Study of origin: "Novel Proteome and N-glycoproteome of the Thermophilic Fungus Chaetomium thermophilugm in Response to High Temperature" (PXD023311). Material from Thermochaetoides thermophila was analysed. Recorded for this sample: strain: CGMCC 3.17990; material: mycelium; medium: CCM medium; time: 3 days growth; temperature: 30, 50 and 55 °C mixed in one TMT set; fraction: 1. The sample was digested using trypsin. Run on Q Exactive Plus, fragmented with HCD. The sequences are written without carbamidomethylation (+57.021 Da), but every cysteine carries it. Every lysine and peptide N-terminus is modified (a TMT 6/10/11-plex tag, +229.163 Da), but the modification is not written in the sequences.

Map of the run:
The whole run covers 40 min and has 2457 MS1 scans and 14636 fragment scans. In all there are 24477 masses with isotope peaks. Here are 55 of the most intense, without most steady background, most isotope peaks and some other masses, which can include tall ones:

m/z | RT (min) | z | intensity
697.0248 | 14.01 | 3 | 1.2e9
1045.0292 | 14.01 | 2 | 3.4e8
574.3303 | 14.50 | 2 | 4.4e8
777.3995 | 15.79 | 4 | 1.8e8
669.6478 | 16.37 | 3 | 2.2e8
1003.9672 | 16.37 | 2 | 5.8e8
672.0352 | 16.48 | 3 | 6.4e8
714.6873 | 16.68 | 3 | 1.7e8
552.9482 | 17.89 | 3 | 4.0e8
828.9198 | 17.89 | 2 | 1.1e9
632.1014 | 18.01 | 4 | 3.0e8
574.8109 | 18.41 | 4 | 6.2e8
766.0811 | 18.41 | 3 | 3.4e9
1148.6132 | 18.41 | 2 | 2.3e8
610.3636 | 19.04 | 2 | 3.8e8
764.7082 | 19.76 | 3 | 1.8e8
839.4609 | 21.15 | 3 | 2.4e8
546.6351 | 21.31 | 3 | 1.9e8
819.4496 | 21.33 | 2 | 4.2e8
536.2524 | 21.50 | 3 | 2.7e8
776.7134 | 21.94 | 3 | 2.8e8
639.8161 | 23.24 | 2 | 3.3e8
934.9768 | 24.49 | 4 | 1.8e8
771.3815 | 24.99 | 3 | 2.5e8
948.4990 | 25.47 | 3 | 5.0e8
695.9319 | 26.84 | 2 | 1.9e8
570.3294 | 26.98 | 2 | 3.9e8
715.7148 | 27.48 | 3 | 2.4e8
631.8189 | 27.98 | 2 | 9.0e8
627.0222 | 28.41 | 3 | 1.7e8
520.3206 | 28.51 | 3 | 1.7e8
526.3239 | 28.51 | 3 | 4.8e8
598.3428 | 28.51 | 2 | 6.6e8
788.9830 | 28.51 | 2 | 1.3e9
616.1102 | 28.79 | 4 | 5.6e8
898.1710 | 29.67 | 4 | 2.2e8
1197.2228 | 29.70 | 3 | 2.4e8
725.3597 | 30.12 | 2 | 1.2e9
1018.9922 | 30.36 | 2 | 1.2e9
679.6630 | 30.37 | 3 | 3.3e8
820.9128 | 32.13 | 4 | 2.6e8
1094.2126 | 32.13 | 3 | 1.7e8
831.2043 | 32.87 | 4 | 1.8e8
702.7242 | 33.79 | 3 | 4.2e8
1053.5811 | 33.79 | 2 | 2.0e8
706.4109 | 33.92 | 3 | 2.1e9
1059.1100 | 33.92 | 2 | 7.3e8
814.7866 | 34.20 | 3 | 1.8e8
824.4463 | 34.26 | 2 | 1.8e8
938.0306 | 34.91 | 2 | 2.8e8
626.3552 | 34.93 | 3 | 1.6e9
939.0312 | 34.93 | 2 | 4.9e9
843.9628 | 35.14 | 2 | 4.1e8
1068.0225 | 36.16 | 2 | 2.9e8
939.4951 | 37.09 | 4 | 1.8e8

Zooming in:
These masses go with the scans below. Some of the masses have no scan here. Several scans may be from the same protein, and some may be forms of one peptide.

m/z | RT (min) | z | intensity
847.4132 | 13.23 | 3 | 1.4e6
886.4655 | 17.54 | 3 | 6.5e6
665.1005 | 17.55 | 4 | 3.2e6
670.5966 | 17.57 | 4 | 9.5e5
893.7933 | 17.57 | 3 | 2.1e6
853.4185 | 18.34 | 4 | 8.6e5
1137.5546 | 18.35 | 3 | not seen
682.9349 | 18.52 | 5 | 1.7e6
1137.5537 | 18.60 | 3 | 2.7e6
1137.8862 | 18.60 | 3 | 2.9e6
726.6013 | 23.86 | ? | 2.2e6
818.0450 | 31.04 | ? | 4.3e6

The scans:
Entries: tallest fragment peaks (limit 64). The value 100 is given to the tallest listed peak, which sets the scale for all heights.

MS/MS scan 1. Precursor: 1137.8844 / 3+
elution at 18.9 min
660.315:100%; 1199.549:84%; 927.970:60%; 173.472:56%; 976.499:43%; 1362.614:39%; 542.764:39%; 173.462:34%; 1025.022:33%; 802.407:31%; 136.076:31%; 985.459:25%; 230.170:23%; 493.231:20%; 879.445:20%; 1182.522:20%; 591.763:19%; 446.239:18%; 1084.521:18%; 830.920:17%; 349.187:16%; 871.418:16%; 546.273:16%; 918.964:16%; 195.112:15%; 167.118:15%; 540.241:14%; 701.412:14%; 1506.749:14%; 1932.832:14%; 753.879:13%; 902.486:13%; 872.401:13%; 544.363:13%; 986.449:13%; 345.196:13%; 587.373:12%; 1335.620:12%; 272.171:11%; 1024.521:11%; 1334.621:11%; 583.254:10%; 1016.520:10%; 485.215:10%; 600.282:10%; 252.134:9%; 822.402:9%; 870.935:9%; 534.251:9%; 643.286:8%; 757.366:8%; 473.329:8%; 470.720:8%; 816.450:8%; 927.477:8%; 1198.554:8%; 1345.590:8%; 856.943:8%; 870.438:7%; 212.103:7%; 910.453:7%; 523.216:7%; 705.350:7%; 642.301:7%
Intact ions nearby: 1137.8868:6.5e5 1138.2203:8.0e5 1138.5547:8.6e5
Best hit: DSNNPNNVDYPPPPGPPPSHAN[Deamidated]SNNNKP via the M+1 peak (prob. 90%)
Source protein: Uncharacterized protein (CTHT_0054550, G0SBR8, Chaetomium thermophilum)
Peaks accounted for:
136.076: imm Y
167.118: int. PP-CO
195.112: int. PP
212.103: int. NP
230.170: whole tag
252.134: int. PPG
345.196: b1
349.187: int. PPPG
446.239: int. PPPPG
473.329: y2
540.241: int. PNNVD
546.273: b3
587.373: y3
642.301: b4-H2O
643.286: b4-NH3
660.315: b4
701.412: y4
705.350: y11++
753.879: y12++
757.366: b5
802.407: y13++
822.402: y14-NH3++
830.920: y14++
870.438: y15-H2O++
870.935: y15-NH3++
871.418: b6
879.445: y15++
902.486: y6
918.964: y16-H2O++
927.970: y16++
976.499: y17++
985.459: b7
1016.520: y18-NH3++
1025.022: y18++
1084.521: b8
1182.522: b9-NH3
1199.549: b9
1334.621: a10
1335.620: a10 isotope
1345.590: b10-NH3
1362.614: b10
1506.749: y12

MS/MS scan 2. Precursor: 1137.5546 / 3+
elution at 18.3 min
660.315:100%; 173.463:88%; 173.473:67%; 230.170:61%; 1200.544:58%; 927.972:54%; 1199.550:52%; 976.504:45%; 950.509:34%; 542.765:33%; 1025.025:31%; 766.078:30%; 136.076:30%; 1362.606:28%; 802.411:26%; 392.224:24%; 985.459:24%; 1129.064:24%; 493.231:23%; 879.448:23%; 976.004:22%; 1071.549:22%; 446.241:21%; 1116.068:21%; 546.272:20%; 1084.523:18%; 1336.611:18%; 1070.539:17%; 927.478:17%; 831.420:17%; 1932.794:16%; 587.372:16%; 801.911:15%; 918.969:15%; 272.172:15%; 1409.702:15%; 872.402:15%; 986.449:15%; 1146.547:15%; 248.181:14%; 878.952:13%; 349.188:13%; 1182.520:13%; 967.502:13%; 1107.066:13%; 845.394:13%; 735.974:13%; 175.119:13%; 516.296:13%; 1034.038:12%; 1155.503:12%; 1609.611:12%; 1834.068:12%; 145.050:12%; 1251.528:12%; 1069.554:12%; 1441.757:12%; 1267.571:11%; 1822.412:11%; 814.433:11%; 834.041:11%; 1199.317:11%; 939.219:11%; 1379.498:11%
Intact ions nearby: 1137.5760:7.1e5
Best hit: DSNNPNNVDYPPPPGPPPSHANSNN[Deamidated]NKP (prob. 60%); or DSNNPNNVDYPPPPGPPPSHAN[Deamidated]SNNNKP (prob. 15%); or DSNNPNNVDYPPPPGPPPSHANSN[Deamidated]NNKP (prob. 10%)
Source protein: Uncharacterized protein (CTHT_0054550, G0SBR8, Chaetomium thermophilum)
Peaks accounted for (first sequence):
136.076: imm Y
230.170: whole tag
349.188: int. PPPG
446.241: int. PPPPG
546.272: b3
587.372: y3
660.315: b4
802.411: y13++
879.448: y15++
918.969: y16-H2O++
927.972: y16++
967.502: y17-H2O++
976.504: y17++
985.459: b7
1025.025: y18++
1070.539: y8-H2O
1071.549: y8-H2O isotope
1084.523: b8
1182.520: b9-NH3
1199.550: b9
1200.544: b9 isotope
1362.606: b10
1409.702: y11

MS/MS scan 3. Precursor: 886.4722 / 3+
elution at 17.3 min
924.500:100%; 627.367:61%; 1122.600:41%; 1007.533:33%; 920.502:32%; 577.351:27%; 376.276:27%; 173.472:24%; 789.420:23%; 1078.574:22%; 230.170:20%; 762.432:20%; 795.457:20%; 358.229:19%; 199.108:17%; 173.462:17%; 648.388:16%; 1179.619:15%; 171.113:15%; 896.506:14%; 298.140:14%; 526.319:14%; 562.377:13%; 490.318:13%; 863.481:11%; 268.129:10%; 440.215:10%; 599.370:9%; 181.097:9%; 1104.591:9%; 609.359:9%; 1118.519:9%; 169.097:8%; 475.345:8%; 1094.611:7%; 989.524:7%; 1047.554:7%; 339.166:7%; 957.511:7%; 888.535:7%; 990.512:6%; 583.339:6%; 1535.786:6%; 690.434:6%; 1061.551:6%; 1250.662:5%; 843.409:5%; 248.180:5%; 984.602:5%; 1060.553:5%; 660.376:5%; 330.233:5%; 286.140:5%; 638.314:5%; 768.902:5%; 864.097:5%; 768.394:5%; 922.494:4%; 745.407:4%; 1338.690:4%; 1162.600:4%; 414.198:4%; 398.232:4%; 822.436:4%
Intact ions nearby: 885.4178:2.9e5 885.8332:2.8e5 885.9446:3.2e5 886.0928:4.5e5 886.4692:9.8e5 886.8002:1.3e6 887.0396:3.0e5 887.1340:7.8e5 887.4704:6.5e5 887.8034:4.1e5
Best hit: GAPATPAEPTPTSATASGTNASNK (prob. 90%)
Source protein: SWR1-complex protein 4 (CTHT_0045120, G0S9A4, Chaetomium thermophilum)
Peaks accounted for:
169.097: int. AP
171.113: int. TP-CO
181.097: int. TP-H2O
199.108: int. TP
230.170: whole tag
268.129: int. PTS-H2O
286.140: int. PTS
298.140: int. PAE
330.233: a2
358.229: b2
376.276: y1
490.318: y2
526.319: b4
577.351: y3
599.370: a5
609.359: b5-H2O
627.367: b5
648.388: y4
745.407: y5-NH3
762.432: y5
768.394: y14++
768.902: y14++ isotope
795.457: b7
863.481: y6
896.506: a8
920.502: y7
924.500: b8
989.524: y8-H2O
990.512: y8-NH3
1007.533: y8
1060.553: y9-H2O
1061.551: y9-NH3
1078.574: y9
1094.611: a10
1104.591: b10-H2O
1122.600: b10
1162.600: y10-NH3
1179.619: y10
1250.662: y11
1535.786: y14

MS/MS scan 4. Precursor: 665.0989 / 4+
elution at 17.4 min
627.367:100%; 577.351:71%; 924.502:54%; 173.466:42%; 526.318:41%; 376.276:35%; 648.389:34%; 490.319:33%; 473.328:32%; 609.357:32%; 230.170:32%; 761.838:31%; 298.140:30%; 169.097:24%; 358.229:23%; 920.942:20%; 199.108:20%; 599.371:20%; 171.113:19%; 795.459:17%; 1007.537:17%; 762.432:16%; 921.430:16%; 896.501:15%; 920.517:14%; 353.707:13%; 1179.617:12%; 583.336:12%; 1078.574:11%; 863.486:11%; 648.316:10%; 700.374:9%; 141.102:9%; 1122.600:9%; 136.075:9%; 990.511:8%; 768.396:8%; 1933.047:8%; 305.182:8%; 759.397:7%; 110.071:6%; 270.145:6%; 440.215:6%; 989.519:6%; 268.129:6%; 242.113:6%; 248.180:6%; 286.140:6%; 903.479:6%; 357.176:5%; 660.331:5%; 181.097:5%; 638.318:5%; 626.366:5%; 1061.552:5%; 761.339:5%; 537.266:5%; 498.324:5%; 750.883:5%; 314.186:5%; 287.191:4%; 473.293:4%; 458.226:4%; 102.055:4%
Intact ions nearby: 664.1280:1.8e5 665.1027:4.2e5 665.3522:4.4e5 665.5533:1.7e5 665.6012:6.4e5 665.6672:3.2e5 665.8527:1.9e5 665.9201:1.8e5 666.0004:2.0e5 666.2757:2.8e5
The same neutral mass as scan 3, in a different charge state and at about the same time. Recurring here: that scan's y3, y4, y5, y6, y8, y9, y10 and y14++.
Best hit: GAPATPAEPTPTSATASGTNASNK (prob. 99%)
Source protein: SWR1-complex protein 4 (CTHT_0045120, G0S9A4, Chaetomium thermophilum)
Peaks accounted for:
102.055: imm E
141.102: int. AP-CO
169.097: int. AP
171.113: int. TP-CO
181.097: int. TP-H2O
199.108: int. TP
230.170: whole tag
268.129: int. PTS-H2O
270.145: int. PAT
286.140: int. PTS
287.191: b1
298.140: int. PAE
357.176: int. PTSA
358.229: b2
376.276: y1
458.226: int. PTSAT
473.293: y2-NH3
490.319: y2
498.324: a4
526.318: b4
577.351: y3
599.371: a5
609.357: b5-H2O
627.367: b5
648.389: y4
759.397: y14-H2O++
762.432: y5
768.396: y14++
795.459: b7
863.486: y6
896.501: a8
903.479: y7-NH3
924.502: b8
989.519: y8-H2O
990.511: y8-NH3
1007.537: y8
1061.552: y9-NH3
1078.574: y9
1122.600: b10
1179.617: y10

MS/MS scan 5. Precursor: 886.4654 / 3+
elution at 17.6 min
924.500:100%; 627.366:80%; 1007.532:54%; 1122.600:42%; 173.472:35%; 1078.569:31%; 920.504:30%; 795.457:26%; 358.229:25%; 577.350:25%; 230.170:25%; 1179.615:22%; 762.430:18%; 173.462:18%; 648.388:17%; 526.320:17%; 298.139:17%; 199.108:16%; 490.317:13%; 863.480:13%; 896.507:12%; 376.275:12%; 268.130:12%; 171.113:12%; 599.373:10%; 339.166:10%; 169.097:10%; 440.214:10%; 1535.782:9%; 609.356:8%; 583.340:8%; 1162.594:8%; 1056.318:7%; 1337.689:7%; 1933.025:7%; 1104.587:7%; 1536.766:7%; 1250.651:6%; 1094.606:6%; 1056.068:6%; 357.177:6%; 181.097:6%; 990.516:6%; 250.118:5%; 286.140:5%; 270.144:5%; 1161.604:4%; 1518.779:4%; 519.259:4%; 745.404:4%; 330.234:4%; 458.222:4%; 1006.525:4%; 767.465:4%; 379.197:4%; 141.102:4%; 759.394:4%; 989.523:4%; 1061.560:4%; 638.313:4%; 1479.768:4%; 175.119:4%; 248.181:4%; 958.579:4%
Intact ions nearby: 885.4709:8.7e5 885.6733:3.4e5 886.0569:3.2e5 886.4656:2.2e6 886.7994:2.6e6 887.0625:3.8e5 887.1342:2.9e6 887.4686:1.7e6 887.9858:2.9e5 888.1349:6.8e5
Same neutral mass as scan 4, in a different charge state and at about the same time. Shared peaks include that scan's y2, y3, y4, y5, y6, y8, y9 and y10.
Best hit: GAPATPAEPTPTSATASGTNASNK (prob. 99%)
Source protein: SWR1-complex protein 4 (CTHT_0045120, G0S9A4, Chaetomium thermophilum)
Peaks accounted for:
141.102: int. AP-CO
169.097: int. AP
171.113: int. TP-CO
181.097: int. TP-H2O
199.108: int. TP
230.170: whole tag
268.130: int. PTS-H2O
270.144: int. PAT
286.140: int. PTS
298.139: int. PAE
330.234: a2
357.177: int. PTSA
358.229: b2
376.275: y1
458.222: int. PTSAT
490.317: y2
526.320: b4
577.350: y3
599.373: a5
609.356: b5-H2O
627.366: b5
648.388: y4
745.404: y5-NH3
759.394: y14-H2O++
762.430: y5
767.465: a7
795.457: b7
863.480: y6
896.507: a8
920.504: y7
924.500: b8
989.523: y8-H2O
1007.532: y8
1078.569: y9
1094.606: a10
1104.587: b10-H2O
1122.600: b10
1161.604: y10-H2O
1162.594: y10-NH3
1179.615: y10
1250.651: y11
1337.689: y12
1535.782: y14

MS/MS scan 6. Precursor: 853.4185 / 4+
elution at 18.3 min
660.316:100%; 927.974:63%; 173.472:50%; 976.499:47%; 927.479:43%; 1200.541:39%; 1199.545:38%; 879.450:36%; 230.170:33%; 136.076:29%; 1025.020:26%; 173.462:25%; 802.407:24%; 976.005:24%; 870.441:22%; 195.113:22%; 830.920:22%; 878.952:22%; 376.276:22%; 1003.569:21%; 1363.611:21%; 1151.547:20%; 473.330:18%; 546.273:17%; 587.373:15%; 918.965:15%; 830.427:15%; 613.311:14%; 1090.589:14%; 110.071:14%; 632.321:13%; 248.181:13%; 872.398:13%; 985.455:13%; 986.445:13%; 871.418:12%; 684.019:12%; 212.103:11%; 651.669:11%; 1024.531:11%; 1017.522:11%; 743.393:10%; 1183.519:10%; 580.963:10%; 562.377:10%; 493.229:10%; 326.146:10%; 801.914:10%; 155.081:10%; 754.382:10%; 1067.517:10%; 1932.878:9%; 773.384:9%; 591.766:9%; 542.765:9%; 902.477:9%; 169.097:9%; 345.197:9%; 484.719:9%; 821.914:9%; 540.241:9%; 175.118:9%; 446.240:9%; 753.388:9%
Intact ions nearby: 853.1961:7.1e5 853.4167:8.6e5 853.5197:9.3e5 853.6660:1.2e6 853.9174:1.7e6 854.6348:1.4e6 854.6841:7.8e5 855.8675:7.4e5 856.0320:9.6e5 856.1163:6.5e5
Best hit: DSNNPNNVDYPPPPGPPPSHAN[Deamidated]SNNNKP (prob. 40%); or DSNNPNNVDYPPPPGPPPSHANSNN[Deamidated]NKP (prob. 25%); or DSNNPNNVDYPPPPGPPPSHANSNNNKP via the M+1 peak (prob. 10%); or DSNNPNNVDYPPPPGPPPSHANSN[Deamidated]NNKP (prob. 10%)
Source protein: Uncharacterized protein (CTHT_0054550, G0SBR8, Chaetomium thermophilum)
Peaks accounted for (first sequence):
110.071: imm H
136.076: imm Y
155.081: int. PG
195.113: int. PP
212.103: int. NP
230.170: whole tag
326.146: int. NNP
345.197: b1
446.240: int. PPPPG
473.330: y2
540.241: int. PNNVD
546.273: b3
587.373: y3
613.311: y9++
632.321: a4
660.316: b4
802.407: y13++
821.914: y14-H2O++
830.920: y14++
870.441: y15-H2O++
871.418: b6
879.450: y15++
902.477: y6
918.965: y16-H2O++
927.974: y16++
976.499: y17++
985.455: b7
1017.522: y7
1025.020: y18++
1199.545: b9
1200.541: b9 isotope

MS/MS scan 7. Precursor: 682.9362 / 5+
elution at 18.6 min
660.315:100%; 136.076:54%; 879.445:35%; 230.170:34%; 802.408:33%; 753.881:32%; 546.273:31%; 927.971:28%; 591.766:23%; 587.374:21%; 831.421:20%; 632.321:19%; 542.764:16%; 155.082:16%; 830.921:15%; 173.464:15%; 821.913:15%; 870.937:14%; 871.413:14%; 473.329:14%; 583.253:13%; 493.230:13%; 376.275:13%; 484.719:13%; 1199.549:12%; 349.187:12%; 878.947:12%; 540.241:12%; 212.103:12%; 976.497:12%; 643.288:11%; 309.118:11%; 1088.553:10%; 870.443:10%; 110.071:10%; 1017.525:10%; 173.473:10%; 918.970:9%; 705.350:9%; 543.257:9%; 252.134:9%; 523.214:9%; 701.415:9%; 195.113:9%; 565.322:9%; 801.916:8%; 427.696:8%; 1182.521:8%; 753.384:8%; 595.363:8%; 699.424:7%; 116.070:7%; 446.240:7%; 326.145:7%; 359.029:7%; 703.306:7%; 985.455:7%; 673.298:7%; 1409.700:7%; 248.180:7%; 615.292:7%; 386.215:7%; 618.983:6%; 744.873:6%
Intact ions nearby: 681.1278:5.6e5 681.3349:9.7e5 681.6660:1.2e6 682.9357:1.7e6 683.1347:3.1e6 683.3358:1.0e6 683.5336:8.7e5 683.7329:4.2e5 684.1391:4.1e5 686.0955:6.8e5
Best hit: DSNNPNNVDYPPPPGPPPSHANSN[Deamidated]NNKP (prob. 45%); or DSNNPNNVDYPPPPGPPPSHAN[Deamidated]SNNNKP (prob. 40%); or DSNNPNNVDYPPPPGPPPSHANSNN[Deamidated]NKP (prob. 10%)
Source protein: Uncharacterized protein (CTHT_0054550, G0SBR8, Chaetomium thermophilum)
Peaks accounted for (first sequence):
110.071: imm H
116.070: y1
136.076: imm Y
155.082: int. PG
195.113: int. PP
212.103: int. NP
230.170: whole tag
252.134: int. PPG
326.145: int. NNP
349.187: int. PPPG
446.240: int. PPPPG
473.329: y2
540.241: int. PNNVD
546.273: b3
587.374: y3
618.983: y16+++
632.321: a4
643.288: b4-NH3
660.315: b4
701.415: y4
703.306: int. PNNVDY
705.350: y11++
744.873: y12-H2O++
753.881: y12++
802.408: y13++
821.913: y14-H2O++
830.921: y14++
831.421: y14++ isotope
870.443: y15-H2O++
870.937: y15-NH3++
871.413: b6
879.445: y15++
918.970: y16-H2O++
927.971: y16++
976.497: y17++
985.455: b7
1017.525: y7
1088.553: y8
1182.521: b9-NH3
1199.549: b9
1409.700: y11

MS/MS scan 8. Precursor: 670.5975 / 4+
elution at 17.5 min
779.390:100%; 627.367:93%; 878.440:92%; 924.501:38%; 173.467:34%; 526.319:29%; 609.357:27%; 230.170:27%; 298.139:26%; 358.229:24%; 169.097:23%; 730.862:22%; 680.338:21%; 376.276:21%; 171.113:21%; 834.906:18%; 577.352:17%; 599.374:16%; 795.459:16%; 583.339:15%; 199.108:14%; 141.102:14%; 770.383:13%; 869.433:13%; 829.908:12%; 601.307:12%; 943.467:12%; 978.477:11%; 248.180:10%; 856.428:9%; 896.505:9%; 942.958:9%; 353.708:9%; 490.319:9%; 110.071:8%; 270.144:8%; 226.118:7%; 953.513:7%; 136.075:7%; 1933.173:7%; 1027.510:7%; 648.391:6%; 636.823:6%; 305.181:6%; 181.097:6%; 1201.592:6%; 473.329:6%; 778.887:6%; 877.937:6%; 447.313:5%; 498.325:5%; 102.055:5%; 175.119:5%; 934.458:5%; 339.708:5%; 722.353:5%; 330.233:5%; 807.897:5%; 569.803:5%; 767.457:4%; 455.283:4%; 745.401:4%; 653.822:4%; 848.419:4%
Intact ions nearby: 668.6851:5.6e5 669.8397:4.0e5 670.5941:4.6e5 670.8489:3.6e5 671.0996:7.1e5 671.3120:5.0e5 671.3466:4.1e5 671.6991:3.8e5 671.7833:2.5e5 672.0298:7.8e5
Best hit: no reliable match

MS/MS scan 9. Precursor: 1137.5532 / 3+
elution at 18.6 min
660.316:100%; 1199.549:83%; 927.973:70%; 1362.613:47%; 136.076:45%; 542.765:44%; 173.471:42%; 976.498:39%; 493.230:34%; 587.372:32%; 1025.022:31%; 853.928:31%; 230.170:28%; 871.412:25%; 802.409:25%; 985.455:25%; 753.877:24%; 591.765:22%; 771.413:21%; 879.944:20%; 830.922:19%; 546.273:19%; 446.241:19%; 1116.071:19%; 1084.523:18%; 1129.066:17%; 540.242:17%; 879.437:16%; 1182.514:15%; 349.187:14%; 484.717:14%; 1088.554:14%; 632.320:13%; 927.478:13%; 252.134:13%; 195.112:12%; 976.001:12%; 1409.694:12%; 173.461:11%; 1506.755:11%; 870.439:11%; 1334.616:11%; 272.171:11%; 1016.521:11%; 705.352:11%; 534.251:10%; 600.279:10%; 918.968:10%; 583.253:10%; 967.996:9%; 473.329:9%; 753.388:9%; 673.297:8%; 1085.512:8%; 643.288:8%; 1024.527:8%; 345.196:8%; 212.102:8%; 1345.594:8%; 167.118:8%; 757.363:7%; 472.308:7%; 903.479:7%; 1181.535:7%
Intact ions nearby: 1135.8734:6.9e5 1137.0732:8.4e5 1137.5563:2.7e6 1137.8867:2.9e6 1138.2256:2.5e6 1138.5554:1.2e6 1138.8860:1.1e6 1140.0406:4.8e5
Best hit: DSNNPNNVDYPPPPGPPPSHANSNN[Deamidated]NKP (prob. 80%); or DSNNPNNVDYPPPPGPPPSHANSN[Deamidated]NNKP (prob. 15%)
Source protein: Uncharacterized protein (CTHT_0054550, G0SBR8, Chaetomium thermophilum)
Peaks accounted for (first sequence):
136.076: imm Y
167.118: int. PP-CO
195.112: int. PP
212.102: int. NP
230.170: whole tag
252.134: int. PPG
345.196: b1
349.187: int. PPPG
446.241: int. PPPPG
472.308: int. NK
473.329: y2
540.242: int. PNNVD
546.273: b3
587.372: y3
632.320: a4
643.288: b4-NH3
660.316: b4
705.352: y11++
753.877: y12++
757.363: b5
802.409: y13++
830.922: y14++
870.439: y15-H2O++
871.412: b6
879.437: y15++
879.944: y15++ isotope
903.479: y6
918.968: y16-H2O++
927.973: y16++
976.498: y17++
985.455: b7
1025.022: y18++
1084.523: b8
1088.554: y8
1181.535: b9-H2O
1182.514: b9-NH3
1199.549: b9
1334.616: a10
1345.594: b10-NH3
1362.613: b10
1409.694: y11
1506.755: y12

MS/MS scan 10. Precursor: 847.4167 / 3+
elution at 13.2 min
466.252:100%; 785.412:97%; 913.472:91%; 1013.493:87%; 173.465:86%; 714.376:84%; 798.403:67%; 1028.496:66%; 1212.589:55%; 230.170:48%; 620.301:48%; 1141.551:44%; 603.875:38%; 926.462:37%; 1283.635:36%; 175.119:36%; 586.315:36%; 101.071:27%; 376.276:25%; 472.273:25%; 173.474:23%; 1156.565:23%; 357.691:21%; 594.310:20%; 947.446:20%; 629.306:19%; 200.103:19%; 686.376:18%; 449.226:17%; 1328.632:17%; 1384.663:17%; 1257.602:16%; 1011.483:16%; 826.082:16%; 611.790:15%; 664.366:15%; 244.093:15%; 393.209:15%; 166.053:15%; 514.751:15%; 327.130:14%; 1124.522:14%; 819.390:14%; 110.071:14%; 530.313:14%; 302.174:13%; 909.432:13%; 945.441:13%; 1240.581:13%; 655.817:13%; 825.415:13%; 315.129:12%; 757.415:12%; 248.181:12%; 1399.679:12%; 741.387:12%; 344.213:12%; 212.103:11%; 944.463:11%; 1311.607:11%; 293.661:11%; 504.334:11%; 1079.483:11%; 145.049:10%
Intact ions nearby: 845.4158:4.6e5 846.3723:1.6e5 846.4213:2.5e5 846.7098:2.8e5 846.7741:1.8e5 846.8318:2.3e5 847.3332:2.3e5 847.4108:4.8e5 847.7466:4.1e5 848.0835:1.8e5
Best hit: NQNQAQDQTAAQSQGFQPGHR (prob. 99%)
Source protein: RNB domain-containing protein (CTHT_0027950, G0S7F4, Chaetomium thermophilum)
Peaks accounted for:
101.071: imm Q
110.071: imm H
175.119: y1
200.103: int. QA
230.170: whole tag
244.093: int. QD
315.129: int. AQD
344.213: b1
449.226: y4-NH3
466.252: y4
472.273: b2
586.315: b3
594.310: y5
686.376: a4
714.376: b4
741.387: y6
757.415: a5
785.412: b5
798.403: y7
909.432: y8-NH3
913.472: b6
926.462: y8
1013.493: y9
1028.496: b7
1124.522: y10-NH3
1141.551: y10
1156.565: b8
1212.589: y11
1240.581: b9-NH3
1257.602: b9
1283.635: y12
1311.607: b10-NH3
1328.632: b10
1384.663: y13
1399.679: b11

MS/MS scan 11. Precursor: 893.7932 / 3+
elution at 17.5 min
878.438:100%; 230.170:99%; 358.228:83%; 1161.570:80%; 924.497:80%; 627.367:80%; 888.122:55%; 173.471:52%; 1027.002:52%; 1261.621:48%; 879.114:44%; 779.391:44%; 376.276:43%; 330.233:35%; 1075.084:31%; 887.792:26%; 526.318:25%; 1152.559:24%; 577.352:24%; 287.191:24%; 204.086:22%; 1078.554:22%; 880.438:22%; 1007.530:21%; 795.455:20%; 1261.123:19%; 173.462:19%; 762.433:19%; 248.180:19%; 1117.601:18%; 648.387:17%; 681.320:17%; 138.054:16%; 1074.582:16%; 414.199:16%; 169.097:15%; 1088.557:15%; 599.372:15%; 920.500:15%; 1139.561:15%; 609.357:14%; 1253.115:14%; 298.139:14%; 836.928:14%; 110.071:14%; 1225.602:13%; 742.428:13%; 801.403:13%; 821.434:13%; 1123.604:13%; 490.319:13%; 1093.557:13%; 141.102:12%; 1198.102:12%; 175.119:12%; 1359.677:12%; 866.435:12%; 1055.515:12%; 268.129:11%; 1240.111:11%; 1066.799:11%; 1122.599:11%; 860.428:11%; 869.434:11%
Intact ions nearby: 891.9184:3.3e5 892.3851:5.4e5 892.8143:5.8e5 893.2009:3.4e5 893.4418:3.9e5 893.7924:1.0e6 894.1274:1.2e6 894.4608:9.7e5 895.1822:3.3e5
Best hit: unknown

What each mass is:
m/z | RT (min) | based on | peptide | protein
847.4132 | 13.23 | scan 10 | NQNQAQDQTAAQSQGFQPGHR | RNB domain-containing protein (G0S7F4)
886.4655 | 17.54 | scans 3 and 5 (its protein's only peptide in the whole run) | GAPATPAEPTPTSATASGTNASNK | SWR1-complex protein 4 (G0S9A4) (rests on one peptide)
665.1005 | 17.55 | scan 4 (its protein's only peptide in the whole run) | GAPATPAEPTPTSATASGTNASNK | SWR1-complex protein 4 (G0S9A4) (rests on one peptide)
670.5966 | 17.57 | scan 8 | unlabelled | -
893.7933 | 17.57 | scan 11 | unlabelled | -
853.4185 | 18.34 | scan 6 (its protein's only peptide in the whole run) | DSNNPNNVDYPPPPGPPPSHAN[Deamidated]SNNNKP (uncertain) | Uncharacterized protein (G0SBR8) (rests on one peptide)
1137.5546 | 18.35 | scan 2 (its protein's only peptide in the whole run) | DSNNPNNVDYPPPPGPPPSHANSNN[Deamidated]NKP (site uncertain) | Uncharacterized protein (G0SBR8) (rests on one peptide)
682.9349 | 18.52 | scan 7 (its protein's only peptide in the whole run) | DSNNPNNVDYPPPPGPPPSHANSN[Deamidated]NNKP (site uncertain) | Uncharacterized protein (G0SBR8) (rests on one peptide)
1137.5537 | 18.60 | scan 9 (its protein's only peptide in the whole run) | DSNNPNNVDYPPPPGPPPSHANSNN[Deamidated]NKP (site uncertain) | Uncharacterized protein (G0SBR8) (rests on one peptide)
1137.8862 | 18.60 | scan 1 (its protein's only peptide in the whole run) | DSNNPNNVDYPPPPGPPPSHAN[Deamidated]SNNNKP via the M+1 peak | Uncharacterized protein (G0SBR8) (rests on one peptide)
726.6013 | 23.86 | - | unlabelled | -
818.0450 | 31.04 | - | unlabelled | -